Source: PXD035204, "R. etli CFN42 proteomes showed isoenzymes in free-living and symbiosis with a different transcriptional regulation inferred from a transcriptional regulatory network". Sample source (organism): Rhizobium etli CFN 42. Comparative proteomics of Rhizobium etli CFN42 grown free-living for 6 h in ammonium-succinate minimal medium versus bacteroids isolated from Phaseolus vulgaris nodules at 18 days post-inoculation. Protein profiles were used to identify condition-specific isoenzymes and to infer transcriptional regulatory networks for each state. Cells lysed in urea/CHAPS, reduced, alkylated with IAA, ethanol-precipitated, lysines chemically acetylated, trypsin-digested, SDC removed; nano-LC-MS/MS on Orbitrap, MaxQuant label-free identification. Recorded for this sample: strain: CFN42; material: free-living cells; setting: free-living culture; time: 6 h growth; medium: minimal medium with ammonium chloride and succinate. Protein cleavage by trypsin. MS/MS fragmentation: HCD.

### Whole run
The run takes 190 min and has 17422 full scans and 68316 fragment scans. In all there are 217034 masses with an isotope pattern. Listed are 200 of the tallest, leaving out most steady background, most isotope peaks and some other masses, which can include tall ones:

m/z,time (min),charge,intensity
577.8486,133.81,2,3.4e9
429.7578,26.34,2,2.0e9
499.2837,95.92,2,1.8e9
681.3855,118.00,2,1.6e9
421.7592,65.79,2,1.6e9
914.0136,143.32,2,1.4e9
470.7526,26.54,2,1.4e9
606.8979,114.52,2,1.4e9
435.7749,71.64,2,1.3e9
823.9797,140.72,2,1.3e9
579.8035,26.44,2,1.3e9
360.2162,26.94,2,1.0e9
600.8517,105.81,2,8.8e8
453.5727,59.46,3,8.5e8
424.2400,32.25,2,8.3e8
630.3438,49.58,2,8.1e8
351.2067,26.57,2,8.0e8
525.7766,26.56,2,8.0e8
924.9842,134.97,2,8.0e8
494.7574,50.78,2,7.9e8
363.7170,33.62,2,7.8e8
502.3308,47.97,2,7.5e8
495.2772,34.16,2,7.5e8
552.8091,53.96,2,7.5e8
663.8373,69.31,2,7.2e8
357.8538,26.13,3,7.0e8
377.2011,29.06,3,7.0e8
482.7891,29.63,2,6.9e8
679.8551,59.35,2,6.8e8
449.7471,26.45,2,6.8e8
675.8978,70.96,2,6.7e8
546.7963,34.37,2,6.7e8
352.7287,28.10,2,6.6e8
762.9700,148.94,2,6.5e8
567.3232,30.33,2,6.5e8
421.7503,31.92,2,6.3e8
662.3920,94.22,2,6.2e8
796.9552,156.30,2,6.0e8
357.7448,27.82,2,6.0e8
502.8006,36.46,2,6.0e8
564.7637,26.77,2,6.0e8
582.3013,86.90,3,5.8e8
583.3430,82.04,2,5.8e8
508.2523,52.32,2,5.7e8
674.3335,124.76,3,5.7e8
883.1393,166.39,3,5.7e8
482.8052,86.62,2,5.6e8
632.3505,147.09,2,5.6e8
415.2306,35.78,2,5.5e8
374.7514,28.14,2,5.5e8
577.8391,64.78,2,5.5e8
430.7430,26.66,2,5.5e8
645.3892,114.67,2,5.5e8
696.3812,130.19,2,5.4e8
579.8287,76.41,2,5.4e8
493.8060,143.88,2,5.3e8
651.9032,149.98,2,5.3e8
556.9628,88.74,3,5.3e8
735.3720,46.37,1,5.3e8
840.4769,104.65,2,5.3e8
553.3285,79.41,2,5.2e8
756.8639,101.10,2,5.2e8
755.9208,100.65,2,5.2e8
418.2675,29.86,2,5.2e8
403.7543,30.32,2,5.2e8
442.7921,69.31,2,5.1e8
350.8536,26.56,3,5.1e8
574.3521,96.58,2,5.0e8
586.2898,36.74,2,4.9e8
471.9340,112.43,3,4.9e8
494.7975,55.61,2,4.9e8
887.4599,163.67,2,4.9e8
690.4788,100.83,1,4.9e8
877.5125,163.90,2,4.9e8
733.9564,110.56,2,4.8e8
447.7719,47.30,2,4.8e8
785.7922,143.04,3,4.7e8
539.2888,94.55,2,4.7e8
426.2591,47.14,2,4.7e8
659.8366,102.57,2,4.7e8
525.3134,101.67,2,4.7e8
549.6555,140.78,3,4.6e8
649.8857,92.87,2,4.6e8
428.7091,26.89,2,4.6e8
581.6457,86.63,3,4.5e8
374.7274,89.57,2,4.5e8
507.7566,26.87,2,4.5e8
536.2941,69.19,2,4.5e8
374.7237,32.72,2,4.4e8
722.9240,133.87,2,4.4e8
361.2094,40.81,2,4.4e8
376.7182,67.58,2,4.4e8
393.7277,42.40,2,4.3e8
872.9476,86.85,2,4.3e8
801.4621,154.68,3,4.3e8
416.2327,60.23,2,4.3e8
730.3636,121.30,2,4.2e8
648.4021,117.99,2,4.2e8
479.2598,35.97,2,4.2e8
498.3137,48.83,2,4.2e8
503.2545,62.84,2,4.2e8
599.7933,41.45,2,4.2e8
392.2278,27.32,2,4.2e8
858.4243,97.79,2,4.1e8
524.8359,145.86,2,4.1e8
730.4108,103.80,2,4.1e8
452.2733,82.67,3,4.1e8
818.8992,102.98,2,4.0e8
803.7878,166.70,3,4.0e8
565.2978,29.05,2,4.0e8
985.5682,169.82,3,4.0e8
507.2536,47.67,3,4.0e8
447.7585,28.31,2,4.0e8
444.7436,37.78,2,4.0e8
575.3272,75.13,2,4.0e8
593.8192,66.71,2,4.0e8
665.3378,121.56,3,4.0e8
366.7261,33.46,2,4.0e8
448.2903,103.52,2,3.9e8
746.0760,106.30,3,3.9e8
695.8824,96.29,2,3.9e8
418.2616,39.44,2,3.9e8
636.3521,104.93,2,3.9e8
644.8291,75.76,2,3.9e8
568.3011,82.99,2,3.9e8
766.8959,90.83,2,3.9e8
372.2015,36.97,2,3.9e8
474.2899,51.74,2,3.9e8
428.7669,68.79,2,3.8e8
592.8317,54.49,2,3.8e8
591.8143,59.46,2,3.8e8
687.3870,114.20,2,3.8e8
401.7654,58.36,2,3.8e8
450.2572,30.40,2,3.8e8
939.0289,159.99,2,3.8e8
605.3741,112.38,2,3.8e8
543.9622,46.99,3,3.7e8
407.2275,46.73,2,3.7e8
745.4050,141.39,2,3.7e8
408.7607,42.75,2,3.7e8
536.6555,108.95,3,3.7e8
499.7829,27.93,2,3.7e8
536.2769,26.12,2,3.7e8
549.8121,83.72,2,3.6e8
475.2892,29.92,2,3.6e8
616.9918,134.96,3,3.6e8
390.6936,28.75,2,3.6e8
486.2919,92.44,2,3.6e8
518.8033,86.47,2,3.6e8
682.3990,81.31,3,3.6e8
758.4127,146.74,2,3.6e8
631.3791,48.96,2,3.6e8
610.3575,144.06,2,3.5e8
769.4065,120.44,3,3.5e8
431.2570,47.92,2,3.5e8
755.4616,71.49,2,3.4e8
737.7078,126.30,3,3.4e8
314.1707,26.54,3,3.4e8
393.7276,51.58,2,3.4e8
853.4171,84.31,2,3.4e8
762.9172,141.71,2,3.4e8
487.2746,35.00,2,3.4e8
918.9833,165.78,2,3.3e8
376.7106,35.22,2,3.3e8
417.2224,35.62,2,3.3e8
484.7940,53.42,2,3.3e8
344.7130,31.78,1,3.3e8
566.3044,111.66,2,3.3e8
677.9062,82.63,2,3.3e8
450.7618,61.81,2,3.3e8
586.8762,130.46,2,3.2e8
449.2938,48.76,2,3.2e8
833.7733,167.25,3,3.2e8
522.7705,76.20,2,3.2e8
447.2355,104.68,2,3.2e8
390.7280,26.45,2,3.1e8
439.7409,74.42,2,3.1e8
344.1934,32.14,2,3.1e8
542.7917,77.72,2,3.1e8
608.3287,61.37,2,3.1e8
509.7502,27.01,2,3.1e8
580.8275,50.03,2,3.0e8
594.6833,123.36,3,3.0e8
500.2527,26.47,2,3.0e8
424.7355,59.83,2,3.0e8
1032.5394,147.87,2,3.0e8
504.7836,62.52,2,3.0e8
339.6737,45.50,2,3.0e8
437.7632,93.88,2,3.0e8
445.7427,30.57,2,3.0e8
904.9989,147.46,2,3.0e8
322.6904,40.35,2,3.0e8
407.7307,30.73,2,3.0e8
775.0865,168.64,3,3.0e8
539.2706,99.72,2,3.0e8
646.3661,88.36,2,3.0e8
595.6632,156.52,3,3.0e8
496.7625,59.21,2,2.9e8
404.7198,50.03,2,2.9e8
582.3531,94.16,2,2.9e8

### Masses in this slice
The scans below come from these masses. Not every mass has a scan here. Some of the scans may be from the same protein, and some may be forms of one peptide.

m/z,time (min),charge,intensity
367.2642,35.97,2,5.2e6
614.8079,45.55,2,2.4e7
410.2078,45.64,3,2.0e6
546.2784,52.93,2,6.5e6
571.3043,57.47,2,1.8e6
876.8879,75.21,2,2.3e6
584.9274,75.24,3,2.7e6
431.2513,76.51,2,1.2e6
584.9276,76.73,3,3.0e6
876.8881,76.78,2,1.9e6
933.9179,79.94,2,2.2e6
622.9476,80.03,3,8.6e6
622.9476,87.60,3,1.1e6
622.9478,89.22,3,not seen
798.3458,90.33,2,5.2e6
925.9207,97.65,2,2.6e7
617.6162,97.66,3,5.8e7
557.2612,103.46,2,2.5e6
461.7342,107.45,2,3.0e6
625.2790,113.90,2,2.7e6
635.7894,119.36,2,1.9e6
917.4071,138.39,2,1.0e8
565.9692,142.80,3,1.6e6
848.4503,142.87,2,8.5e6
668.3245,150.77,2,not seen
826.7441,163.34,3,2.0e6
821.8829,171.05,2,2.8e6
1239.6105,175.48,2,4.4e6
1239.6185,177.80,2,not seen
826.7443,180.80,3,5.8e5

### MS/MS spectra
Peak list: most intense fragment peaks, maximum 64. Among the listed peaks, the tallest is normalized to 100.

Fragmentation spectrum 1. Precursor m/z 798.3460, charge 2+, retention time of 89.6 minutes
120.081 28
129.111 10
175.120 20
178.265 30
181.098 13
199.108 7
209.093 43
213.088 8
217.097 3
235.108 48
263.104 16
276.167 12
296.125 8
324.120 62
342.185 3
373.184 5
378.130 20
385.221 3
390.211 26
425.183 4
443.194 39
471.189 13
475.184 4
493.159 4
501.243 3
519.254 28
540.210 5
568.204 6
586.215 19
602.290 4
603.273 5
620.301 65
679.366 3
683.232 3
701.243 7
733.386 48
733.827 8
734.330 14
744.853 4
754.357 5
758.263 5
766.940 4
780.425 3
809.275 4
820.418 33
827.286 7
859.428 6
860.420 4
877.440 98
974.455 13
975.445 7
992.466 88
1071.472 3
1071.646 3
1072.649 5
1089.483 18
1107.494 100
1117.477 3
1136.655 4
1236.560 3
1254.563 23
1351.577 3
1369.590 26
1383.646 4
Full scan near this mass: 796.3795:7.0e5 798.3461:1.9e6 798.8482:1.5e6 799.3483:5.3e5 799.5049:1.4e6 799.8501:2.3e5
ID: EPDFDDGSLTENTR
Confidence: 0.99
Other possibilities: none
From: Phosphoenolpyruvate carboxykinase (ATP) (pckA, Q2KE66)
Peak assignments: 175.120: y(1) +R, 276.167: y(2) +T, 390.211: y(3) +N, 519.254: y(4) +E, 620.301: y(5) +T, 733.386: y(6) +L, 820.418: y(7) +S, 877.440: y(8) +G, 992.466: y(9) +D, 1107.494: y(10) +D, 1254.563: y(11) +F, 1369.590: y(12) +D, 733.827: y(13) 2+ +P, 373.184: y(3)-NH3, 501.243: y(4)-H2O, 602.290: y(5)-H2O, 603.273: y(5)-NH3, 859.428: y(8)-H2O, 860.420: y(8)-NH3, 974.455: y(9)-H2O, 975.445: y(9)-NH3, 1089.483: y(10)-H2O, 1236.560: y(11)-H2O, 1351.577: y(12)-H2O, 209.093: b(2)-H2O, 324.120: b(3)-H2O, 471.189: b(4)-H2O, 586.215: b(5)-H2O, 701.243: b(6)-H2O, 758.263: b(7)-H2O, 199.108: a(2), 213.088: PD internal, 235.108: DF-CO internal, 263.104: DF internal, 378.130: DFD internal, 475.184: PDFD internal, 493.159: DFDD internal, 120.081: F immonium

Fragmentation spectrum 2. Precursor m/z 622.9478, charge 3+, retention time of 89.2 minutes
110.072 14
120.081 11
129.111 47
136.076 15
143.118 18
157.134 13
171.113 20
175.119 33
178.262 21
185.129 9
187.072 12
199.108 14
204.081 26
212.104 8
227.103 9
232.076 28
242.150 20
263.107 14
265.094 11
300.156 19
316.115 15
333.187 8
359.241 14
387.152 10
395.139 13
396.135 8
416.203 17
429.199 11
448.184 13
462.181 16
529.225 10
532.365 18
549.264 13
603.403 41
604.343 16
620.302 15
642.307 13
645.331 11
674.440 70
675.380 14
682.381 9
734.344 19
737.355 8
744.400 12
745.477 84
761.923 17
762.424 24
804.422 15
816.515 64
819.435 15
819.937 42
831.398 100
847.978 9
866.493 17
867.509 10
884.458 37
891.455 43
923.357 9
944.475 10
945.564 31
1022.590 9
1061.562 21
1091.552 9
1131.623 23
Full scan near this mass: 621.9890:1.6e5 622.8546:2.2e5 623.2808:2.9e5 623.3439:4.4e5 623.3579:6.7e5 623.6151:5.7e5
ID: C(+57.02)AYPM(+15.99)HFIPNASETGR
Confidence: 0.99
Other possibilities: none
From: Phosphoenolpyruvate carboxykinase (ATP) (pckA, Q2KE66)
Peak assignments: 175.119: y(1) +R, 333.187: y(3) +TG, 549.264: y(5) +SE, 620.302: y(6) +A, 734.344: y(7) +N, 831.398: y(8) +P, 416.203: y(8) 2+, 944.475: y(9) +I, 1091.552: y(10) +F, 232.076: b(2) +C(+57.02)A, 395.139: b(3) +Y, 923.357: b(7), 462.181: b(7) 2+, 204.081: a(2), 529.225: PM(+15.99)HF internal, 642.307: PM(+15.99)HFI internal, 110.072: H immonium, 120.081: F immonium, 136.076: Y immonium

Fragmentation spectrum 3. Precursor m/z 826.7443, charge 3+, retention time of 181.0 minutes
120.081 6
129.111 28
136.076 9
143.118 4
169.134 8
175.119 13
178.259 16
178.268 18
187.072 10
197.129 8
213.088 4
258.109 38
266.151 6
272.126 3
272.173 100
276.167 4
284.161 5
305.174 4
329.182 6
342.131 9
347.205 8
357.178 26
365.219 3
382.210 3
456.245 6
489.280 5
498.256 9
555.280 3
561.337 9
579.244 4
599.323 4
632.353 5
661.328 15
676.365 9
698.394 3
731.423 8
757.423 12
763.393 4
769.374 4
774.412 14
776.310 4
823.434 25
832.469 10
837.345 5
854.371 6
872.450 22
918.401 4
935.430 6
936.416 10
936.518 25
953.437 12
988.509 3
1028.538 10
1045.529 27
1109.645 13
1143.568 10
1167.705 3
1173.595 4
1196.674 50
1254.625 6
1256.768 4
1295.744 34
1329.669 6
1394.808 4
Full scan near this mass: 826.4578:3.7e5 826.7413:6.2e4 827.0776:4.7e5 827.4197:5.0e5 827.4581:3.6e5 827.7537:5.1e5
ID: TDTNFGFAVPVSVDGVDGSILDPR
Confidence: 0.90
Other possibilities: none
From: Phosphoenolpyruvate carboxykinase (ATP) (pckA, Q2KE66)
Peak assignments: 175.119: y(1) +R, 272.173: y(2) +P, 757.423: y(7), 872.450: y(8) +D, 1028.538: y(10) +GV, 1143.568: y(11) +D, 1329.669: y(13) +SV, 763.393: y(15) 2+ +PV, 579.244: b(5), 854.371: b(8) +GFA, 953.437: b(9) +V, 837.345: b(8)-NH3, 935.430: b(9)-H2O, 936.416: b(9)-NH3, 266.151: PVS-H2O internal, 272.126: VDG internal, 284.161: PVS internal, 498.256: PVSVD internal, 555.280: PVSVDG internal, 120.081: F immonium

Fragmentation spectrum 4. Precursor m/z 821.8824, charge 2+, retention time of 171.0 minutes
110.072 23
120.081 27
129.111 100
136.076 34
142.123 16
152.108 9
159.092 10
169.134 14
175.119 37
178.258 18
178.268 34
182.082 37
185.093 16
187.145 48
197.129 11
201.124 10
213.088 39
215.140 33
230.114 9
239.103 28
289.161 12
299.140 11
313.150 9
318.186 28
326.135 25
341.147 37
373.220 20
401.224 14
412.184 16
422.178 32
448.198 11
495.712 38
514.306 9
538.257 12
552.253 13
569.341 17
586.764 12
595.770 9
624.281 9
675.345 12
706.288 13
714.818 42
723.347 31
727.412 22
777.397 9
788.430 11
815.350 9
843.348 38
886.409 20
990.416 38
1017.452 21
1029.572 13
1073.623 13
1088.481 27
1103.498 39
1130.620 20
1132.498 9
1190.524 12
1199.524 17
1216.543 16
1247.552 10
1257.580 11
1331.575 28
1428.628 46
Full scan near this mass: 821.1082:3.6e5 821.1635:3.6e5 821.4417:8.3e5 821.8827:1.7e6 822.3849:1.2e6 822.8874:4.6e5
ID: LTPDQAMYHFLSGY
Confidence: 0.99
Other possibilities: none
From: Phosphoenolpyruvate carboxykinase (ATP) (pckA, Q2KE66)
Peak assignments: 182.082: y(1) +Y, 239.103: y(2) +G, 326.135: y(3) +S, 723.347: y(6) +HFL, 886.409: y(7) +Y, 1017.452: y(8) +M, 1088.481: y(9) +A, 1216.543: y(10) +Q, 1331.575: y(11) +D, 1428.628: y(12) +P, 714.818: y(12) 2+, 215.140: b(2) +LT, 1199.524: y(10)-NH3, 197.129: b(2)-H2O, 538.257: b(5)-NH3, 187.145: a(2), 341.147: PDQ internal, 412.184: PDQA internal, 448.198: YHF internal, 706.288: PDQAMY internal, 110.072: H immonium, 120.081: F immonium, 136.076: Y immonium

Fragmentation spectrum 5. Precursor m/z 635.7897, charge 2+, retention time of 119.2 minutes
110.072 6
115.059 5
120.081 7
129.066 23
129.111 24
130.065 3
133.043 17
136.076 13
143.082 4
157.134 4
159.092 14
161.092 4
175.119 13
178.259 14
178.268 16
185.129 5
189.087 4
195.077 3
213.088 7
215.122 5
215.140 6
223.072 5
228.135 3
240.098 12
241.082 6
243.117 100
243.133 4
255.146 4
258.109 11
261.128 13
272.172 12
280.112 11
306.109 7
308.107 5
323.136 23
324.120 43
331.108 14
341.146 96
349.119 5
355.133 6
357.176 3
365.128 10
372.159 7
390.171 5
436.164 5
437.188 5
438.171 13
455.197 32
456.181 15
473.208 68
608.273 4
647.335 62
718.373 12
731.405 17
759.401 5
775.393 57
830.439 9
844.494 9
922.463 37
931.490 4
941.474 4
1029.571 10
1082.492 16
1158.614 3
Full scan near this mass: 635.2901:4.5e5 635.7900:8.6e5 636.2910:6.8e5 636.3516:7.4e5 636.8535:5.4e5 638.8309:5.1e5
ID: STC(+57.02)FGAPFMPR
Confidence: 0.99
Other possibilities: none
From: Phosphoenolpyruvate carboxykinase (ATP) (pckA, Q2KE66)
Peak assignments: 175.119: y(1) +R, 272.172: y(2) +P, 647.335: y(5) +PFM, 718.373: y(6) +A, 775.393: y(7) +G, 922.463: y(8) +F, 1082.492: y(9) +C(+57.02), 189.087: b(2) +ST, 349.119: b(3) +C(+57.02), 255.146: y(2)-NH3, 331.108: b(3)-H2O, 161.092: a(2), 365.128: C(+57.02)FG internal, 436.164: C(+57.02)FGA internal, 120.081: F immonium, 133.043: C(cam) immonium

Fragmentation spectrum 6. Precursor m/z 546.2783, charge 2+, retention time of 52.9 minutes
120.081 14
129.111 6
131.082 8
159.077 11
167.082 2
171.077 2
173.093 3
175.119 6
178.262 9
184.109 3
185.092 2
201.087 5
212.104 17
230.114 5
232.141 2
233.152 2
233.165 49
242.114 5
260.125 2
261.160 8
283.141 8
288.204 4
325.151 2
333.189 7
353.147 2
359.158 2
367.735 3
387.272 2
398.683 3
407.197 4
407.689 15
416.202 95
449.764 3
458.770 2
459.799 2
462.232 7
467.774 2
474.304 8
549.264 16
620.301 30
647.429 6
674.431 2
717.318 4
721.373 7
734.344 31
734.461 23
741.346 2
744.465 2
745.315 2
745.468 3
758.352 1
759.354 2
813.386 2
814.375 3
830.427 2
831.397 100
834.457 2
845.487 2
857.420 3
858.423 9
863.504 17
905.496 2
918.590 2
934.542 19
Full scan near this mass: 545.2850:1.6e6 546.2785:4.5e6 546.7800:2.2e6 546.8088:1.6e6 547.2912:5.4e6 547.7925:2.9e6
Relative to scan 2, this peptide measures about 775.28 Da lighter. Shared peaks include scan 2's y(1), y(3), y(5), y(6), y(7), y(8) and y(8) 2+.
ID: FIPNASETGR
Confidence: 0.99
Other possibilities: none
From: Phosphoenolpyruvate carboxykinase (ATP) (pckA, Q2KE66)
Peak assignments: 175.119: y(1) +R, 232.141: y(2) +G, 333.189: y(3) +T, 462.232: y(4) +E, 549.264: y(5) +S, 620.301: y(6) +A, 734.344: y(7) +N, 831.397: y(8) +P, 416.202: y(8) 2+, 261.160: b(2) +FI, 717.318: y(7)-NH3, 813.386: y(8)-H2O, 814.375: y(8)-NH3, 407.197: y(8)-H2O 2+, 407.689: y(8)-NH3 2+, 233.165: a(2), 131.082: AS-CO internal, 159.077: AS internal, 184.109: PN-CO internal, 212.104: PN internal, 283.141: PNA internal, 120.081: F immonium

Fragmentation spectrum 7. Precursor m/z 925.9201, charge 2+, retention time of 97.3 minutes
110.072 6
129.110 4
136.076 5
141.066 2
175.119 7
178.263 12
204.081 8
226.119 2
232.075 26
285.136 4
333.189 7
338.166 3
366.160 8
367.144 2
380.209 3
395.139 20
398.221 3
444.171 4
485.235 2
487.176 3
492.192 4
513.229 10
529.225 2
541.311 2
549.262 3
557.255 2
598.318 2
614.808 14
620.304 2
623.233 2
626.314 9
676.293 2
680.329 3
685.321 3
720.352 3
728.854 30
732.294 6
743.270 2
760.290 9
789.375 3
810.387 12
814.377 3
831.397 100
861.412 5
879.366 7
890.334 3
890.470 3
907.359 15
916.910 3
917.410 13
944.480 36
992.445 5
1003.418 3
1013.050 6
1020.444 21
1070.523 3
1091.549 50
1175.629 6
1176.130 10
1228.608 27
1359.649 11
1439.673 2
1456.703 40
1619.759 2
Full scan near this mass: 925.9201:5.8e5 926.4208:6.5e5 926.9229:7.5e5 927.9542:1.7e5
Compared with scan 2, the neutral mass is about 16.00 Da lighter. Recurring here: that scan's b(3), y(1), y(3), y(5), y(6), y(8), y(9) and y(10). Moved by the same mass: that scan's b(7) to 907.359.
ID: C(+57.02)AYPMHFIPNASETGR
Confidence: 0.99
Other possibilities: none
From: Phosphoenolpyruvate carboxykinase (ATP) (pckA, Q2KE66)
Peak assignments: 175.119: y(1) +R, 333.189: y(3) +TG, 549.262: y(5) +SE, 620.304: y(6) +A, 831.397: y(8) +PN, 944.480: y(9) +I, 1091.549: y(10) +F, 1228.608: y(11) +H, 614.808: y(11) 2+, 1359.649: y(12) +M, 680.329: y(12) 2+, 1456.703: y(13) +P, 728.854: y(13) 2+, 1619.759: y(14) +Y, 810.387: y(14) 2+, 232.075: b(2) +C(+57.02)A, 395.139: b(3) +Y, 492.192: b(4) +P, 623.233: b(5) +M, 760.290: b(6) +H, 907.359: b(7) +F, 1020.444: b(8) +I, 814.377: y(8)-NH3, 1439.673: y(13)-NH3, 204.081: a(2), 367.144: a(3), 732.294: a(6), 879.366: a(7), 992.445: a(8), 916.910: precursor-H2O 2+, 917.410: precursor-NH3 2+, 285.136: HF internal, 366.160: PMH internal, 398.221: HFI internal, 513.229: PMHF internal, 529.225: YPMH internal, 626.314: PMHFI internal, 110.072: H immonium, 136.076: Y immonium

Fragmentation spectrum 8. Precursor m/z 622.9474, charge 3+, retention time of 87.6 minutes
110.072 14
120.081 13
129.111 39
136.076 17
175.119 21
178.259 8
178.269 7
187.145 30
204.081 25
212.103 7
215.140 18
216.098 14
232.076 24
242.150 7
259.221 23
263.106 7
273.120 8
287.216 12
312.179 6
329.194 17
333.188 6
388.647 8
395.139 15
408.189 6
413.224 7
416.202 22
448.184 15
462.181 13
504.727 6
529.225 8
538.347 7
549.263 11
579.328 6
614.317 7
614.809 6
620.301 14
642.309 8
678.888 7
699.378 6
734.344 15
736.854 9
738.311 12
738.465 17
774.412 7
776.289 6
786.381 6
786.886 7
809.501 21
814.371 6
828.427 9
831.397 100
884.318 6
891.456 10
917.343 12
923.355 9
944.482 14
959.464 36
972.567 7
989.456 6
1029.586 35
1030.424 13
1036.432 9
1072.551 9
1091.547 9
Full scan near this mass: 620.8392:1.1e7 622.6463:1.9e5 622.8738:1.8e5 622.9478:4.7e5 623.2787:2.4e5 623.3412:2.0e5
The same precursor as scan 2, but 2 min earlier. Shared peaks include that scan's y(3), y(5), y(6), y(7), y(8), y(8) 2+, y(9) and y(10).
ID: C(+57.02)AYPM(+15.99)HFIPNASETGR
Confidence: 0.99
Other possibilities: none
From: Phosphoenolpyruvate carboxykinase (ATP) (pckA, Q2KE66)
Peak assignments: 175.119: y(1) +R, 333.188: y(3) +TG, 549.263: y(5) +SE, 620.301: y(6) +A, 734.344: y(7) +N, 831.397: y(8) +P, 416.202: y(8) 2+, 944.482: y(9) +I, 1091.547: y(10) +F, 614.809: y(11) 2+ +H, 736.854: y(13) 2+ +PM(+15.99), 232.076: b(2) +C(+57.02)A, 395.139: b(3) +Y, 776.289: b(6) +PM(+15.99)H, 388.647: b(6) 2+, 923.355: b(7) +F, 462.181: b(7) 2+, 1036.432: b(8) +I, 814.371: y(8)-NH3, 204.081: a(2), 212.103: PN internal, 529.225: PM(+15.99)HF internal, 642.309: PM(+15.99)HFI internal, 110.072: H immonium, 120.081: F immonium, 136.076: Y immonium
Likely co-fragmented peptide: SQGYASILLHR (2+), giving 216.098: b(2), 273.120: b(3), 312.179: y(2), 538.347: y(4), 738.465: y(6), 809.501: y(7), 972.567: y(8), 1029.586: y(9)

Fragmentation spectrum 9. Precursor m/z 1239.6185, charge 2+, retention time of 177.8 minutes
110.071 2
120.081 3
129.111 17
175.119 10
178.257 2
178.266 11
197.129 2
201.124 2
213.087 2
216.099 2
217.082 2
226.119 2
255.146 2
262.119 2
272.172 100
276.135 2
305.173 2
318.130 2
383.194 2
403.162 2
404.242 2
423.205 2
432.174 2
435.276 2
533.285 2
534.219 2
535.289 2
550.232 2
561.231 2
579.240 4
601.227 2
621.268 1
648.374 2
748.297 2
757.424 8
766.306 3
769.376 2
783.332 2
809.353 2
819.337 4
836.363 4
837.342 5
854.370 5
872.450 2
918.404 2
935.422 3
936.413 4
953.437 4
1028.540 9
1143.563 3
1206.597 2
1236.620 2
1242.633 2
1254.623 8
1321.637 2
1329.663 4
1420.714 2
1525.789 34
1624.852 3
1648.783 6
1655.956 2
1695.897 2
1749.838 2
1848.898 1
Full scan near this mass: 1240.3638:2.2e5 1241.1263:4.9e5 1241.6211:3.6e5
The same neutral mass as scan 3, in a different charge state, but 3 min earlier. The peaks in common include that scan's b(9), y(1), y(2), y(7), y(8), y(10), y(11) and y(13).
ID: TDTNFGFAVPVSVDGVDGSILDPR
Confidence: 0.99
Other possibilities: none
From: Phosphoenolpyruvate carboxykinase (ATP) (pckA, Q2KE66)
Peak assignments: 175.119: y(1) +R, 272.172: y(2) +P, 757.424: y(7), 872.450: y(8) +D, 1028.540: y(10) +GV, 1143.563: y(11) +D, 1242.633: y(12) +V, 1329.663: y(13) +S, 1525.789: y(15) +PV, 1624.852: y(16) +V, 1695.897: y(17) +A, 217.082: b(2) +TD, 318.130: b(3) +T, 432.174: b(4) +N, 579.240: b(5) +F, 783.332: b(7) +GF, 854.370: b(8) +A, 953.437: b(9) +V, 255.146: y(2)-NH3, 561.231: b(5)-H2O, 766.306: b(7)-NH3, 836.363: b(8)-H2O, 837.342: b(8)-NH3, 935.422: b(9)-H2O, 936.413: b(9)-NH3, 197.129: VP internal, 201.124: SI internal, 213.087: DP internal, 216.099: TN internal, 262.119: NF internal, 276.135: GFA internal, 423.205: FGFA internal, 120.081: F immonium

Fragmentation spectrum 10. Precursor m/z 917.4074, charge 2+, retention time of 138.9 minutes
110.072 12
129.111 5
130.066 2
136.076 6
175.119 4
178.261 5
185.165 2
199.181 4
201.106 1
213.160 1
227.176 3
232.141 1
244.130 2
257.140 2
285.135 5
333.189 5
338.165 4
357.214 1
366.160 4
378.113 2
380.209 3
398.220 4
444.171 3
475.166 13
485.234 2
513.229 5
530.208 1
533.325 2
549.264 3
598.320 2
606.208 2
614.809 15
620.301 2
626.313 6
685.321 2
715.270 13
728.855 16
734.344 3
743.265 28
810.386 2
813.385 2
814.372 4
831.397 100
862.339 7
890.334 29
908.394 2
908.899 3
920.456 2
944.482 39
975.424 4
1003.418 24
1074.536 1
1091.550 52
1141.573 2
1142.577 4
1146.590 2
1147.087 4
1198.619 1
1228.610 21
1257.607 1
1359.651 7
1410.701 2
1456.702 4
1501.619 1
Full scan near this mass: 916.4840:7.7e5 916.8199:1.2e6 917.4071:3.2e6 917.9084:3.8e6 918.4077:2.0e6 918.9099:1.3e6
Against scan 7, the neutral mass is about 17.03 Da lighter. Recurring here: that scan's y(9), y(10), y(11), y(11) 2+, y(12), y(13), y(13) 2+ and y(14) 2+. Shifted by that mass: scan 7's b(3) to 378.113, b(4) to 475.166, b(5) to 606.208, b(6) to 743.265, b(7) to 890.334.
ID: C(+39.99)AYPMHFIPNASETGR
Confidence: 0.75
Other possibilities: none
From: Phosphoenolpyruvate carboxykinase (ATP) (pckA, Q2KE66), if the peptide is right
Peak assignments: 175.119: y(1) +R, 232.141: y(2) +G, 333.189: y(3) +T, 549.264: y(5) +SE, 620.301: y(6) +A, 734.344: y(7) +N, 831.397: y(8) +P, 944.482: y(9) +I, 1091.550: y(10) +F, 1228.610: y(11) +H, 614.809: y(11) 2+, 1359.651: y(12) +M, 1456.702: y(13) +P, 728.855: y(13) 2+, 810.386: y(14) 2+ +Y, 378.113: b(3) +C(+39.99)AY, 475.166: b(4) +P, 606.208: b(5) +M, 743.265: b(6) +H, 890.334: b(7) +F, 1003.418: b(8) +I, 1501.619: b(13), 813.385: y(8)-H2O, 814.372: y(8)-NH3, 715.270: a(6), 862.339: a(7), 975.424: a(8), 908.899: precursor-NH3 2+, 257.140: HF-CO internal, 285.135: HF internal, 366.160: PMH internal, 398.220: HFI internal, 513.229: PMHF internal, 626.313: PMHFI internal, 110.072: H immonium, 136.076: Y immonium

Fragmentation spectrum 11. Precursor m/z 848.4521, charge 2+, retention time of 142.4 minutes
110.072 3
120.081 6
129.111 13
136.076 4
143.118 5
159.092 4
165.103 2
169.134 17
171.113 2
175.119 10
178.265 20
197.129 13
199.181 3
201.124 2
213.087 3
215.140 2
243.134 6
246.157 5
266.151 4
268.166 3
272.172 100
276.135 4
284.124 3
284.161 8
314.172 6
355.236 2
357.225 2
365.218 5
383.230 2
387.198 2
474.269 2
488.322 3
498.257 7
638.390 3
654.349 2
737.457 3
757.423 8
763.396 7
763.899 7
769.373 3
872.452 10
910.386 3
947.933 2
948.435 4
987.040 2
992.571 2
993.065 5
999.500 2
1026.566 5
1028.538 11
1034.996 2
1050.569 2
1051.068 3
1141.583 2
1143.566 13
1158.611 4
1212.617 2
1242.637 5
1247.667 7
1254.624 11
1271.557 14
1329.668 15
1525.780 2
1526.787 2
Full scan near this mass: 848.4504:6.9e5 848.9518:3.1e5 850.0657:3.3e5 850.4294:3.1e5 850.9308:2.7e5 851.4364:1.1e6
Compared with scan 3, this peptide measures about 782.32 Da lighter. Shared peaks include that scan's y(1), y(2), y(7), y(8), y(10), y(11), y(13) and y(15) 2+. Shifted by that mass: that scan's b(9) to 171.113 (b(2) here).
ID: AVPVSVDGVDGSILDPR
Confidence: 0.99
Other possibilities: none
From: Phosphoenolpyruvate carboxykinase (ATP) (pckA, Q2KE66)
Peak assignments: 175.119: y(1) +R, 272.172: y(2) +P, 387.198: y(3) +D, 757.423: y(7), 872.452: y(8) +D, 1028.538: y(10) +GV, 1143.566: y(11) +D, 1242.637: y(12) +V, 1329.668: y(13) +S, 1525.780: y(15) +PV, 763.396: y(15) 2+, 171.113: b(2) +AV, 268.166: b(3) +P, 143.118: a(2), 169.134: VP-CO internal, 197.129: VP internal, 201.124: SI internal, 213.087: DP internal, 266.151: PVS-H2O internal, 284.161: PVS internal, 383.230: VPVS internal, 498.257: PVSVD internal, 763.899: y(15) 2+ 13C, 1526.787: y(15) 13C

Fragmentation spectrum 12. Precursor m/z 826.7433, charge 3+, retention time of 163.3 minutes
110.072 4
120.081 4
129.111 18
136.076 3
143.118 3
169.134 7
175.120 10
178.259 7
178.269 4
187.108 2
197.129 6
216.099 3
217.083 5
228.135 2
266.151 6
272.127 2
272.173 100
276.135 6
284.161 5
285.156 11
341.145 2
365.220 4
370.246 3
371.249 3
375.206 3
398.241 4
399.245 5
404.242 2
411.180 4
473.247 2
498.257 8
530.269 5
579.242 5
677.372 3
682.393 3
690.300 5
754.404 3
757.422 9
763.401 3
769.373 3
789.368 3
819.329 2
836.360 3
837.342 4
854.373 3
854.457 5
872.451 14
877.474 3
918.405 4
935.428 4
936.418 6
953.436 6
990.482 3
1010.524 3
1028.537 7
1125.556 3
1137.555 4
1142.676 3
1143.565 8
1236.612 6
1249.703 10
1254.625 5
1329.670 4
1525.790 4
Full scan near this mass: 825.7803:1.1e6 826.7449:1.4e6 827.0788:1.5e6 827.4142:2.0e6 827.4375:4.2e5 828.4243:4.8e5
Same precursor as scan 3, but 18 min earlier. Shared peaks include that scan's y(1), y(2), y(7), y(8), y(10), y(11), y(13) and y(15) 2+.
ID: TDTNFGFAVPVSVDGVDGSILDPR
Confidence: 0.99
Other possibilities: none
From: Phosphoenolpyruvate carboxykinase (ATP) (pckA, Q2KE66)
Peak assignments: 175.120: y(1) +R, 272.173: y(2) +P, 757.422: y(7), 872.451: y(8) +D, 1028.537: y(10) +GV, 1143.565: y(11) +D, 1329.670: y(13) +SV, 1525.790: y(15) +PV, 763.401: y(15) 2+, 217.083: b(2) +TD, 579.242: b(5) +TNF, 854.373: b(8) +GFA, 953.436: b(9) +V, 682.393: y(6)-H2O, 1010.524: y(10)-H2O, 1125.556: y(11)-H2O, 836.360: b(8)-H2O, 837.342: b(8)-NH3, 935.428: b(9)-H2O, 936.418: b(9)-NH3, 169.134: VP-CO internal, 187.108: VS internal, 197.129: VP internal, 216.099: TN internal, 266.151: PVS-H2O internal, 272.127: VDG internal, 276.135: GFA internal, 284.161: PVS internal, 375.206: GFAV internal, 498.257: PVSVD internal, 120.081: F immonium

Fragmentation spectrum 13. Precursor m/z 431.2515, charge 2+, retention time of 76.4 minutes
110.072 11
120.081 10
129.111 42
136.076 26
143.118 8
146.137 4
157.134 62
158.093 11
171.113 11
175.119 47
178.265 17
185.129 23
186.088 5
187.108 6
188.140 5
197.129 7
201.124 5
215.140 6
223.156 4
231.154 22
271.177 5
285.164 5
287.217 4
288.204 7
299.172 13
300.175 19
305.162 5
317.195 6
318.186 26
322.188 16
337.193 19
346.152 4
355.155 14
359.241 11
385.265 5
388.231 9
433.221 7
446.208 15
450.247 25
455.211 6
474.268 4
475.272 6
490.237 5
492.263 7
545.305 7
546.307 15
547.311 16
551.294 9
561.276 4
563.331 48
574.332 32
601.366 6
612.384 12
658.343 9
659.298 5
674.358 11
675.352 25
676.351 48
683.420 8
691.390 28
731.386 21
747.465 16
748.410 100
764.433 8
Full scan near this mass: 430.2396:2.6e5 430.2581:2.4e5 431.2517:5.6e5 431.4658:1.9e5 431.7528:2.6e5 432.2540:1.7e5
ID: LGQLQFR
Confidence: 0.99
Other possibilities: none
From: Phosphoenolpyruvate carboxykinase (ATP) (pckA, Q2KE66)
Peak assignments: 175.119: y(1) +R, 322.188: y(2) +F, 450.247: y(3) +Q, 563.331: y(4) +L, 691.390: y(5) +Q, 748.410: y(6) +G, 171.113: b(2) +LG, 299.172: b(3) +Q, 158.093: y(1)-NH3, 305.162: y(2)-NH3, 433.221: y(3)-NH3, 546.307: y(4)-NH3, 674.358: y(5)-NH3, 731.386: y(6)-NH3, 143.118: a(2), 271.177: a(3), 120.081: F immonium

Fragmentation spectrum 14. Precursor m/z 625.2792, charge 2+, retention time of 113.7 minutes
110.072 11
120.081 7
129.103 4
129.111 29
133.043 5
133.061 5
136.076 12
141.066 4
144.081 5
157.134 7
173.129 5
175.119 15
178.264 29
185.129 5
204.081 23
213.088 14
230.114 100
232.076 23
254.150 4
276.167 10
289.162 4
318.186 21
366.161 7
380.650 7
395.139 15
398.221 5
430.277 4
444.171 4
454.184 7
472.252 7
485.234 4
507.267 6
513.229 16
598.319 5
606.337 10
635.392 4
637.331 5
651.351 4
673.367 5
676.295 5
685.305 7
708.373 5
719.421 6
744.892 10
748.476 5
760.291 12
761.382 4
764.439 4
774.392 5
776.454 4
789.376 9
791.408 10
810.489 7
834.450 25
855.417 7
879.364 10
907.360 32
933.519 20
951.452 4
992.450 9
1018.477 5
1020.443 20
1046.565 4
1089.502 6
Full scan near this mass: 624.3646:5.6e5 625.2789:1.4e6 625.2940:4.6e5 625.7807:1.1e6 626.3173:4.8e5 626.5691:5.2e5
Against scan 7, the neutral mass is about 601.28 Da lighter. Recurring here: that scan's b(2), b(3), b(6), b(7) and b(8). Shifted by that mass: that scan's y(8) to 230.114 (y(2) here), y(13) to 855.417 (y(7) here), y(14) to 1018.477 (y(8) here).
ID: C(+57.02)AYPMHFIPN
Confidence: 0.99
Other possibilities: none
From: Phosphoenolpyruvate carboxykinase (ATP) (pckA, Q2KE66)
Peak assignments: 133.061: y(1) +N, 230.114: y(2) +P, 855.417: y(7), 1018.477: y(8) +Y, 232.076: b(2) +C(+57.02)A, 395.139: b(3) +Y, 760.291: b(6) +PMH, 380.650: b(6) 2+, 907.360: b(7) +F, 454.184: b(7) 2+, 1020.443: b(8) +I, 213.088: y(2)-NH3, 133.043: a(1), 204.081: a(2), 879.364: a(7), 992.450: a(8), 366.161: PMH internal, 398.221: HFI internal, 513.229: PMHF internal, 110.072: H immonium, 120.081: F immonium, 136.076: Y immonium

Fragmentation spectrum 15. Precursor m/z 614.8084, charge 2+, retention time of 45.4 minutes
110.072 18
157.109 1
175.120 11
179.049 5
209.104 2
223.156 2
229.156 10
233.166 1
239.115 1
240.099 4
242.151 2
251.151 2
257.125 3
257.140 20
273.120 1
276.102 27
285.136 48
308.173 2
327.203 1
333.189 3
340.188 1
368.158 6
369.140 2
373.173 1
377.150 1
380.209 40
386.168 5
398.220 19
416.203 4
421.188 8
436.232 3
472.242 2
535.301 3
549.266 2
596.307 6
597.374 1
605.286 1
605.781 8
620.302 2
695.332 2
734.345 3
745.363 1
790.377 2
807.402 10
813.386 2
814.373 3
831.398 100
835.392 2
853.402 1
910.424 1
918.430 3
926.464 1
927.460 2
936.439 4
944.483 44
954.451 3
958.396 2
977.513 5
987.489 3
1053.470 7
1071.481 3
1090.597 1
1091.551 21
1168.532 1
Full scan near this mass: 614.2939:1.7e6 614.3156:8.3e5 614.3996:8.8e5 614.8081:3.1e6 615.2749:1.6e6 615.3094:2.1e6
Relative to scan 6, the neutral mass is about 137.06 Da heavier. The peaks in common include that scan's y(1), y(3), y(5), y(6), y(7), y(8) and y(8) 2+. Moved by the same mass: that scan's b(2) to 398.220 (b(3) here).
ID: HFIPNASETGR
Confidence: 0.99
Other possibilities: none
From: Phosphoenolpyruvate carboxykinase (ATP) (pckA, Q2KE66)
Peak assignments: 175.120: y(1) +R, 333.189: y(3) +TG, 549.266: y(5) +SE, 620.302: y(6) +A, 734.345: y(7) +N, 831.398: y(8) +P, 416.203: y(8) 2+, 944.483: y(9) +I, 1091.551: y(10) +F, 285.136: b(2) +HF, 398.220: b(3) +I, 157.109: y(1)-H2O, 813.386: y(8)-H2O, 814.373: y(8)-NH3, 926.464: y(9)-H2O, 927.460: y(9)-NH3, 380.209: b(3)-H2O, 257.140: a(2), 273.120: NAS internal, 110.072: H immonium

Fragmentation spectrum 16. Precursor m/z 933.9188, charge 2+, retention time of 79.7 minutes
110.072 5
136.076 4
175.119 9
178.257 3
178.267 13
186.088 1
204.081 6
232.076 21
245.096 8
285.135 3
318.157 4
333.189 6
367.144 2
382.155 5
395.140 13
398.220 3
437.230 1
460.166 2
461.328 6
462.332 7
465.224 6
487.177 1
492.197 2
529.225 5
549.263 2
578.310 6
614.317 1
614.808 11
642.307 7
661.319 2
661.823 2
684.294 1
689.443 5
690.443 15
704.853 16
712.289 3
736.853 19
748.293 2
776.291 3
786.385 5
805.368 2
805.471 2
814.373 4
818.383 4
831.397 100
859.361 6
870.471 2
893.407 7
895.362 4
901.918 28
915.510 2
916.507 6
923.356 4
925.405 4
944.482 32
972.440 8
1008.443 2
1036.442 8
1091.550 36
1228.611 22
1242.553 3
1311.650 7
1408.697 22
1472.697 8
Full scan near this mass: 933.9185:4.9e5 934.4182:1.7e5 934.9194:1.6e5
Same neutral mass as scan 2, in a different charge state, but 10 min earlier. The peaks in common include that scan's b(3), b(7), y(1), y(3), y(5), y(8), y(9) and y(10).
ID: C(+57.02)AYPM(+15.99)HFIPNASETGR
Confidence: 0.99
Other possibilities: none
From: Phosphoenolpyruvate carboxykinase (ATP) (pckA, Q2KE66)
Peak assignments: 175.119: y(1) +R, 333.189: y(3) +TG, 549.263: y(5) +SE, 831.397: y(8) +PNA, 944.482: y(9) +I, 1091.550: y(10) +F, 1228.611: y(11) +H, 614.808: y(11) 2+, 1472.697: y(13) +PM(+15.99), 736.853: y(13) 2+, 818.383: y(14) 2+ +Y, 232.076: b(2) +C(+57.02)A, 395.140: b(3) +Y, 492.197: b(4) +P, 776.291: b(6) +M(+15.99)H, 923.356: b(7) +F, 1036.442: b(8) +I, 814.373: y(8)-NH3, 1311.650: y(12)-CH4SO, 1408.697: y(13)-CH4SO, 704.853: y(13)-CH4SO 2+, 786.385: y(14)-CH4SO 2+, 712.289: b(6)-CH4SO, 859.361: b(7)-CH4SO, 972.440: b(8)-CH4SO, 204.081: a(2), 367.144: a(3), 748.293: a(6), 895.362: a(7), 1008.443: a(8), 901.918: precursor-CH4SO 2+, 925.405: precursor-NH3 2+, 186.088: NA internal, 245.096: PM(+15.99) internal, 285.135: HF internal, 382.155: PM(+15.99)H internal, 398.220: HFI internal, 529.225: PM(+15.99)HF internal, 642.307: PM(+15.99)HFI internal, 110.072: H immonium, 136.076: Y immonium

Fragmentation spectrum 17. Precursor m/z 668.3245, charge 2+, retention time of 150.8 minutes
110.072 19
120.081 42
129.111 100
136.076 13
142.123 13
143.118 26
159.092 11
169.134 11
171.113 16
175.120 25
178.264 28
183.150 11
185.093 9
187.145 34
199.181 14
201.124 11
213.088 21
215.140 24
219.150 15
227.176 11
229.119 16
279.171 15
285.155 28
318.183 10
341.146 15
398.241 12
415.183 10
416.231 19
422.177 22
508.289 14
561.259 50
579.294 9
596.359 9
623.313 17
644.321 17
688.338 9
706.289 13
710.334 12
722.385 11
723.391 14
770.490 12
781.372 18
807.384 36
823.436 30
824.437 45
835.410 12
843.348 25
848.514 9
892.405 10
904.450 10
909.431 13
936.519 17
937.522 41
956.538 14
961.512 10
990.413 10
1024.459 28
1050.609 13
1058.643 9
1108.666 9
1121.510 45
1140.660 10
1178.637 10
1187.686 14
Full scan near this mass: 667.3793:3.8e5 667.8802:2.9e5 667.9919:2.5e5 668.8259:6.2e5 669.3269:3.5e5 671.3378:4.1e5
Relative to scan 4, this peptide measures about 307.12 Da lighter. The peaks in common include scan 4's b(2). Shifted by that mass: scan 4's y(6) to 416.231 (y(3) here), y(7) to 579.294 (y(4) here), y(8) to 710.334 (y(5) here), y(9) to 781.372 (y(6) here), y(10) to 909.431 (y(7) here).
ID: LTPDQAMYHFL
Confidence: 0.99
Other possibilities: none
From: Phosphoenolpyruvate carboxykinase (ATP) (pckA, Q2KE66)
Peak assignments: 279.171: y(2) +FL, 416.231: y(3) +H, 579.294: y(4) +Y, 710.334: y(5) +M, 781.372: y(6) +A, 909.431: y(7) +Q, 1024.459: y(8) +D, 1121.510: y(9) +P, 561.259: y(9) 2+, 215.140: b(2) +LT, 892.405: y(7)-NH3, 187.145: a(2), 341.146: PDQ internal, 706.289: PDQAMY internal, 110.072: H immonium, 120.081: F immonium, 136.076: Y immonium

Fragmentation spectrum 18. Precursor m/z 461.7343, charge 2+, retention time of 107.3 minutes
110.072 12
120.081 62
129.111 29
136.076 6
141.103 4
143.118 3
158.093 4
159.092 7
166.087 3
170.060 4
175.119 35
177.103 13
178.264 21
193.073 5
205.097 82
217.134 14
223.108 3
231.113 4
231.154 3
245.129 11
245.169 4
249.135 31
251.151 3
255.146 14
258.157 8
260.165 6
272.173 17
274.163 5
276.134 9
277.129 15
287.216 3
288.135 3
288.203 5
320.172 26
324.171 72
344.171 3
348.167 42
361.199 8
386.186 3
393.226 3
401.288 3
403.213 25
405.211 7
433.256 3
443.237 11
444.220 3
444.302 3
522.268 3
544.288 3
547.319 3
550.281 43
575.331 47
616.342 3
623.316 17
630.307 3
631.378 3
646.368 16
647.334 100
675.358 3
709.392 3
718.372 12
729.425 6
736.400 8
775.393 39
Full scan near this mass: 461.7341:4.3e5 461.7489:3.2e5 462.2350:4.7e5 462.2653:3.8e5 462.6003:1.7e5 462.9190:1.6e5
Compared with scan 5, this peptide measures about 348.11 Da lighter. The peaks in common include that scan's y(1), y(2), y(5), y(6) and y(7).
ID: FGAPFMPR
Confidence: 0.99
Other possibilities: none
From: Phosphoenolpyruvate carboxykinase (ATP) (pckA, Q2KE66)
Peak assignments: 175.119: y(1) +R, 272.173: y(2) +P, 403.213: y(3) +M, 550.281: y(4) +F, 647.334: y(5) +P, 324.171: y(5) 2+, 718.372: y(6) +A, 775.393: y(7) +G, 205.097: b(2) +FG, 276.134: b(3) +A, 158.093: y(1)-NH3, 255.146: y(2)-NH3, 386.186: y(3)-NH3, 630.307: y(5)-NH3, 177.103: a(2), 217.134: PF-CO internal, 245.129: PF internal, 120.081: F immonium

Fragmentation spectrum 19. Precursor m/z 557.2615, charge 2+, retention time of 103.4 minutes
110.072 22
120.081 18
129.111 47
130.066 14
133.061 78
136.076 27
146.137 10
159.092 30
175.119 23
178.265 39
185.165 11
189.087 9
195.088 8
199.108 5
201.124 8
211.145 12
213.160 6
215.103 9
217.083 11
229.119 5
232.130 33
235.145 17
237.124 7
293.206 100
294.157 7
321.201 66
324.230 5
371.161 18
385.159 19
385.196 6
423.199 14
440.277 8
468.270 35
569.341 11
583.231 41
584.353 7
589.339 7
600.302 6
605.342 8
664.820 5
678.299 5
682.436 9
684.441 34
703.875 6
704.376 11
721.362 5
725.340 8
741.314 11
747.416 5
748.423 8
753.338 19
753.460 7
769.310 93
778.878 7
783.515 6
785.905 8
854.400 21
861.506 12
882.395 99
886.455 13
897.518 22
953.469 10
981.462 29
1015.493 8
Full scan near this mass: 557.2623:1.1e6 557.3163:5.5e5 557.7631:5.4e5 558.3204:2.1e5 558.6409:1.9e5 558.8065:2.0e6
ID: HGVEC(+57.02)WLVN
Confidence: 0.99
Other possibilities: none
From: Phosphoenolpyruvate carboxykinase (ATP) (pckA, Q2KE66)
Peak assignments: 133.061: y(1) +N, 232.130: y(2) +V, 195.088: b(2) +HG, 294.157: b(3) +V, 423.199: b(4) +E, 583.231: b(5) +C(+57.02), 769.310: b(6) +W, 385.159: b(6) 2+, 882.395: b(7) +L, 981.462: b(8) +V, 215.103: y(2)-NH3, 741.314: a(6), 854.400: a(7), 953.469: a(8), 110.072: H immonium, 159.092: W immonium

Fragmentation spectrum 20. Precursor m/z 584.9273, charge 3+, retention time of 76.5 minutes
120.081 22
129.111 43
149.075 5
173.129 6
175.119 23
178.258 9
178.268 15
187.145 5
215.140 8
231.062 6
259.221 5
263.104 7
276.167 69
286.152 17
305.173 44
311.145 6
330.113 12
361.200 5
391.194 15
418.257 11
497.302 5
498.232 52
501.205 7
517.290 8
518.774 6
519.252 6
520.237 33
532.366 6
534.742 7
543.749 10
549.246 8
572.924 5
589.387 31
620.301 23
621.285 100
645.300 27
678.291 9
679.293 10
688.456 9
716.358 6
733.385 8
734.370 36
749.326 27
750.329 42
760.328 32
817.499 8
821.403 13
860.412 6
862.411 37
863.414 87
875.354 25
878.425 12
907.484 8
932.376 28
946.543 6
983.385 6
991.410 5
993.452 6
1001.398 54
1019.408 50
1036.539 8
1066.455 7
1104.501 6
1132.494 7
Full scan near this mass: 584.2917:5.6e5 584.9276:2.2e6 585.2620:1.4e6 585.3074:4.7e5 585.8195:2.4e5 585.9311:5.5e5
ID: REPDFDDGSLTEN(+0.98)TR
Confidence: 0.99
Other possibilities: none
From: Phosphoenolpyruvate carboxykinase (ATP) (pckA, Q2KE66)
Peak assignments: 175.119: y(1) +R, 276.167: y(2) +T, 391.194: y(3) +N(+0.98), 520.237: y(4) +E, 621.285: y(5) +T, 311.145: y(5) 2+, 734.370: y(6) +L, 821.403: y(7) +S, 878.425: y(8) +G, 993.452: y(9) +D, 286.152: b(2) +RE, 498.232: b(4) +PD, 645.300: b(5) +F, 760.328: b(6) +D, 875.354: b(7) +D, 932.376: b(8) +G, 1019.408: b(9) +S, 1132.494: b(10) +L, 716.358: y(6)-H2O, 860.412: y(8)-H2O, 1001.398: b(9)-H2O, 501.205: b(9)-H2O 2+, 991.410: a(9), 1104.501: a(10), 187.145: LT-CO internal, 215.140: LT internal, 231.062: DD internal, 263.104: DF internal, 120.081: F immonium

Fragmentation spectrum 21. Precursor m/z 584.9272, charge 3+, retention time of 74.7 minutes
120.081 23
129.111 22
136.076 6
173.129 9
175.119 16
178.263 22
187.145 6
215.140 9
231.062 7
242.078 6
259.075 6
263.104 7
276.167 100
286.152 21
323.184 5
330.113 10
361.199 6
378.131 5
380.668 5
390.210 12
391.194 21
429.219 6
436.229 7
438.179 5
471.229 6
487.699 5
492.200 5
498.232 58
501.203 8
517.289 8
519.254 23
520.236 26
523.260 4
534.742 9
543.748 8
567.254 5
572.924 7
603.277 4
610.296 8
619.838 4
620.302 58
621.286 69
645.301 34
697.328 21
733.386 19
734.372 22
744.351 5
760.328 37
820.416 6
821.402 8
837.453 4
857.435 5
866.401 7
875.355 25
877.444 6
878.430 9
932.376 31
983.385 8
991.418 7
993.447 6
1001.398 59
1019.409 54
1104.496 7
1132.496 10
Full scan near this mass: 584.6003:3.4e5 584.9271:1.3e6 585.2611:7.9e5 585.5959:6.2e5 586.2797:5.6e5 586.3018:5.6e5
Same precursor as scan 20, but 2 min earlier. Shared peaks include scan 20's y(2), y(3), y(4), y(5), y(6), y(7), y(8) and y(9).
ID: REPDFDDGSLTEN(+0.98)TR
Confidence: 0.98
Other possibilities: none
From: Phosphoenolpyruvate carboxykinase (ATP) (pckA, Q2KE66)
Peak assignments: 175.119: y(1) +R, 276.167: y(2) +T, 391.194: y(3) +N(+0.98), 520.236: y(4) +E, 621.286: y(5) +T, 734.372: y(6) +L, 821.402: y(7) +S, 878.430: y(8) +G, 993.447: y(9) +D, 286.152: b(2) +RE, 498.232: b(4) +PD, 645.301: b(5) +F, 760.328: b(6) +D, 380.668: b(6) 2+, 875.355: b(7) +D, 438.179: b(7) 2+, 932.376: b(8) +G, 1019.409: b(9) +S, 1132.496: b(10) +L, 603.277: y(5)-H2O, 1001.398: b(9)-H2O, 501.203: b(9)-H2O 2+, 991.418: a(9), 1104.496: a(10), 187.145: LT-CO internal, 215.140: LT internal, 231.062: DD internal, 263.104: DF internal, 378.131: DFD internal, 120.081: F immonium

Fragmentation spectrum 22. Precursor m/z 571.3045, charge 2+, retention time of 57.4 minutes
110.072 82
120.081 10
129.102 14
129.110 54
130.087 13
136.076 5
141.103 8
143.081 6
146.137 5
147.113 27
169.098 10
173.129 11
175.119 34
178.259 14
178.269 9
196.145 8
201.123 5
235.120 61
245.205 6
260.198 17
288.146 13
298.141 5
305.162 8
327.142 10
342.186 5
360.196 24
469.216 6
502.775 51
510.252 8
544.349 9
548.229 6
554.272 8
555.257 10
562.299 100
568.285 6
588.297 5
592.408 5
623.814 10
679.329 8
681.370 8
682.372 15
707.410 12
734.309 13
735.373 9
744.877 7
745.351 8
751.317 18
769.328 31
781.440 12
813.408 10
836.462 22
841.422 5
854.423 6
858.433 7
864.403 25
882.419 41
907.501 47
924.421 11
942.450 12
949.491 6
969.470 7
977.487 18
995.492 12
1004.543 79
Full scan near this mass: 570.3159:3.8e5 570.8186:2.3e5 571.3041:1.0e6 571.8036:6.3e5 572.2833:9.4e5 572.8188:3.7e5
ID: HPAEYGNLLK
Confidence: 0.99
Other possibilities: none
From: Phosphoenolpyruvate carboxykinase (ATP) (pckA, Q2KE66)
Peak assignments: 147.113: y(1) +K, 260.198: y(2) +L, 544.349: y(5) +GNL, 707.410: y(6) +Y, 1004.543: y(9) +PAE, 502.775: y(9) 2+, 235.120: b(2) +HP, 769.328: b(7), 882.419: b(8) +L, 995.492: b(9) +L, 129.102: y(1)-H2O, 130.087: y(1)-NH3, 288.146: b(3)-H2O, 751.317: b(7)-H2O, 864.403: b(8)-H2O, 977.487: b(9)-H2O, 854.423: a(8), 562.299: precursor-H2O 2+, 141.103: PA-CO internal, 169.098: PA internal, 298.141: PAE internal, 110.072: H immonium, 136.076: Y immonium

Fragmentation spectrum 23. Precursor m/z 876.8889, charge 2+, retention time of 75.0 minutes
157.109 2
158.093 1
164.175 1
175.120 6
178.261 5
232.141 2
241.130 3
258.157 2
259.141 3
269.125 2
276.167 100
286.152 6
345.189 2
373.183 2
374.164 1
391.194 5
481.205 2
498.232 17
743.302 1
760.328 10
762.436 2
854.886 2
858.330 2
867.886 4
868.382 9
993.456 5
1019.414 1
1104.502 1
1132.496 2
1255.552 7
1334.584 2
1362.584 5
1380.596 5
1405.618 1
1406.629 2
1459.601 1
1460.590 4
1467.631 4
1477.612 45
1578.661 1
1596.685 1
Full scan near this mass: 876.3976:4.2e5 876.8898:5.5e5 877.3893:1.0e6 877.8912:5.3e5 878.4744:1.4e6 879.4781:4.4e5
Same neutral mass as scan 20, at another charge, but 2 min earlier. Shared peaks include that scan's b(4), b(6), b(9), b(10), y(1), y(2), y(3) and y(9).
ID: REPDFDDGSLTEN(+0.98)TR
Confidence: 0.99
Other possibilities: none
From: Phosphoenolpyruvate carboxykinase (ATP) (pckA, Q2KE66)
Peak assignments: 175.120: y(1) +R, 276.167: y(2) +T, 391.194: y(3) +N(+0.98), 993.456: y(9), 1255.552: y(11) +FD, 1467.631: y(13) +PD, 1596.685: y(14) +E, 286.152: b(2) +RE, 498.232: b(4) +PD, 760.328: b(6) +FD, 1019.414: b(9) +DGS, 1132.496: b(10) +L, 1362.584: b(12) +TE, 1477.612: b(13) +N(+0.98), 1578.661: b(14) +T, 157.109: y(1)-H2O, 158.093: y(1)-NH3, 259.141: y(2)-NH3, 373.183: y(3)-H2O, 374.164: y(3)-NH3, 269.125: b(2)-NH3, 481.205: b(4)-NH3, 743.302: b(6)-NH3, 858.330: b(7)-NH3, 1459.601: b(13)-H2O, 1460.590: b(13)-NH3, 258.157: a(2), 1104.502: a(10), 1334.584: a(12), 867.886: precursor-H2O 2+, 868.382: precursor-NH3 2+

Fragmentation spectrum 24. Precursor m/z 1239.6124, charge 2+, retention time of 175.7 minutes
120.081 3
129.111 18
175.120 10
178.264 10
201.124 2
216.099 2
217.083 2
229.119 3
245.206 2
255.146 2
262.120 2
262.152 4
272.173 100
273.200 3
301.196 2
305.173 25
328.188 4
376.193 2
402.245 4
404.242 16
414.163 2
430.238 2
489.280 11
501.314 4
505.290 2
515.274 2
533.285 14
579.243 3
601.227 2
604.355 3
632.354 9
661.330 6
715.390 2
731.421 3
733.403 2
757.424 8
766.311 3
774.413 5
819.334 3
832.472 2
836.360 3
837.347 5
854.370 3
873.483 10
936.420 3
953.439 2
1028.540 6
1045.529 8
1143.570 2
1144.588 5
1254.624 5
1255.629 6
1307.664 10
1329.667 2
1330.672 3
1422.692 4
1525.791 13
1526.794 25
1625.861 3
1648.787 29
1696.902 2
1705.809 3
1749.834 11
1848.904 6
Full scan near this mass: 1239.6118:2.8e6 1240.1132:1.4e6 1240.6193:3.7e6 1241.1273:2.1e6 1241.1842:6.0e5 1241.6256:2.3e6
Same neutral mass as scan 3, at another charge, but 5 min earlier. Shared peaks include that scan's b(8), b(9), y(1), y(2), y(7), y(10), y(11) and y(13).
ID: TDTNFGFAVPVSVDGVDGSILDPR
Confidence: 0.90
Other possibilities: none
From: Phosphoenolpyruvate carboxykinase (ATP) (pckA, Q2KE66)
Peak assignments: 175.120: y(1) +R, 272.173: y(2) +P, 757.424: y(7), 1028.540: y(10) +GVD, 1143.570: y(11) +D, 1329.667: y(13) +SV, 1525.791: y(15) +PV, 217.083: b(2) +TD, 579.243: b(5) +TNF, 854.370: b(8) +GFA, 953.439: b(9) +V, 255.146: y(2)-NH3, 414.163: b(4)-H2O, 766.311: b(7)-NH3, 836.360: b(8)-H2O, 837.347: b(8)-NH3, 936.420: b(9)-NH3, 120.081: F immonium, 1330.672: y(13) 13C

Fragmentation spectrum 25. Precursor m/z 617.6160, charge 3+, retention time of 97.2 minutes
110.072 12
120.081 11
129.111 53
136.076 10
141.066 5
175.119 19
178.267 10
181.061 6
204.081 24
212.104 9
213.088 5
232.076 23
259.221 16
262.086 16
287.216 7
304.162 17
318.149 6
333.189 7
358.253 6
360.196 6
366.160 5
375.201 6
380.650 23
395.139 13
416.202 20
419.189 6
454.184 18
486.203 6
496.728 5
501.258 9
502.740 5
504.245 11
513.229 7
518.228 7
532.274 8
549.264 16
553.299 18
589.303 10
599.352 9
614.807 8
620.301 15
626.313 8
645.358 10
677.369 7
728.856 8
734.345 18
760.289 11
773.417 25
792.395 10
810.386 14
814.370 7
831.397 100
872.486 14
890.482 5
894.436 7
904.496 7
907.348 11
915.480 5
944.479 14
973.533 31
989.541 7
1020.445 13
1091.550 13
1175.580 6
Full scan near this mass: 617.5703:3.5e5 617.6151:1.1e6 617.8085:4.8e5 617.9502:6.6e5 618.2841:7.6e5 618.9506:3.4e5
Same neutral mass as scan 7, at another charge and at about the same time. Recurring here: scan 7's y(5), y(6), y(8), y(9), y(10), y(11) 2+, y(13) 2+ and y(14) 2+.
ID: C(+57.02)AYPMHFIPNASETGR
Confidence: 0.99
Other possibilities: none
From: Phosphoenolpyruvate carboxykinase (ATP) (pckA, Q2KE66)
Peak assignments: 175.119: y(1) +R, 333.189: y(3) +TG, 549.264: y(5) +SE, 620.301: y(6) +A, 734.345: y(7) +N, 831.397: y(8) +P, 416.202: y(8) 2+, 944.479: y(9) +I, 1091.550: y(10) +F, 614.807: y(11) 2+ +H, 728.856: y(13) 2+ +PM, 810.386: y(14) 2+ +Y, 232.076: b(2) +C(+57.02)A, 395.139: b(3) +Y, 760.289: b(6) +PMH, 380.650: b(6) 2+, 454.184: b(7) 2+ +F, 1020.445: b(8) +I, 814.370: y(8)-NH3, 204.081: a(2), 212.104: PN internal, 366.160: PMH internal, 513.229: PMHF internal, 626.313: PMHFI internal, 110.072: H immonium, 120.081: F immonium, 136.076: Y immonium

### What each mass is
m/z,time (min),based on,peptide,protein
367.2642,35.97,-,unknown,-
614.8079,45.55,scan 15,HFIPNASETGR,pckA
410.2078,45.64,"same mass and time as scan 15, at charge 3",HFIPNASETGR,pckA
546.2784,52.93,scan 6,FIPNASETGR,pckA
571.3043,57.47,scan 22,HPAEYGNLLK,pckA
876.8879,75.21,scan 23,REPDFDDGSLTEN(+0.98)TR,pckA
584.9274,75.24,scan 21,REPDFDDGSLTEN(+0.98)TR,pckA
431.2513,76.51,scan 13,LGQLQFR,pckA
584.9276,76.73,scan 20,REPDFDDGSLTEN(+0.98)TR,pckA
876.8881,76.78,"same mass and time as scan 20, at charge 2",REPDFDDGSLTEN(+0.98)TR,pckA
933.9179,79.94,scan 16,C(+57.02)AYPM(+15.99)HFIPNASETGR,pckA
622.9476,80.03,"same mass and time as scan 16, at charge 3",C(+57.02)AYPM(+15.99)HFIPNASETGR,pckA
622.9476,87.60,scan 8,C(+57.02)AYPM(+15.99)HFIPNASETGR,pckA
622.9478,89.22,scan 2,C(+57.02)AYPM(+15.99)HFIPNASETGR,pckA
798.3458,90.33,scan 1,EPDFDDGSLTENTR,pckA
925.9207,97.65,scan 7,C(+57.02)AYPMHFIPNASETGR,pckA
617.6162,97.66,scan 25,C(+57.02)AYPMHFIPNASETGR,pckA
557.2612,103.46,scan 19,HGVEC(+57.02)WLVN,pckA
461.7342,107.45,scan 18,FGAPFMPR,pckA
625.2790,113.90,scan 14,C(+57.02)AYPMHFIPN,pckA
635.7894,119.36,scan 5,STC(+57.02)FGAPFMPR,pckA
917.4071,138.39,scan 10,C(+39.99)AYPMHFIPNASETGR (uncertain),"pckA, if the peptide is right"
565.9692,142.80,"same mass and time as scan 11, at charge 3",AVPVSVDGVDGSILDPR,pckA
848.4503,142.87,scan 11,AVPVSVDGVDGSILDPR,pckA
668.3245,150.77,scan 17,LTPDQAMYHFL,pckA
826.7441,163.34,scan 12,TDTNFGFAVPVSVDGVDGSILDPR,pckA
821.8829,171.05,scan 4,LTPDQAMYHFLSGY,pckA
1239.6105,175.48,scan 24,TDTNFGFAVPVSVDGVDGSILDPR,pckA
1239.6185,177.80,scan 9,TDTNFGFAVPVSVDGVDGSILDPR,pckA
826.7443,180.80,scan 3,TDTNFGFAVPVSVDGVDGSILDPR,pckA

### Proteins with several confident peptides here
- Scans 1, 2, 3, 4, 5, 6, 7, 8, 9, 11, 12, 13, 14, 15, 16, 17, 18, 19, 20, 21, 22, 23, 24 and 25: 15 peptides of Phosphoenolpyruvate carboxykinase (ATP) (pckA, Q2KE66). These scans cover residues 308-338, 362-375, 394-414, 420-428 and 459-489 of its 536 residues. Scan 10 may belong here too.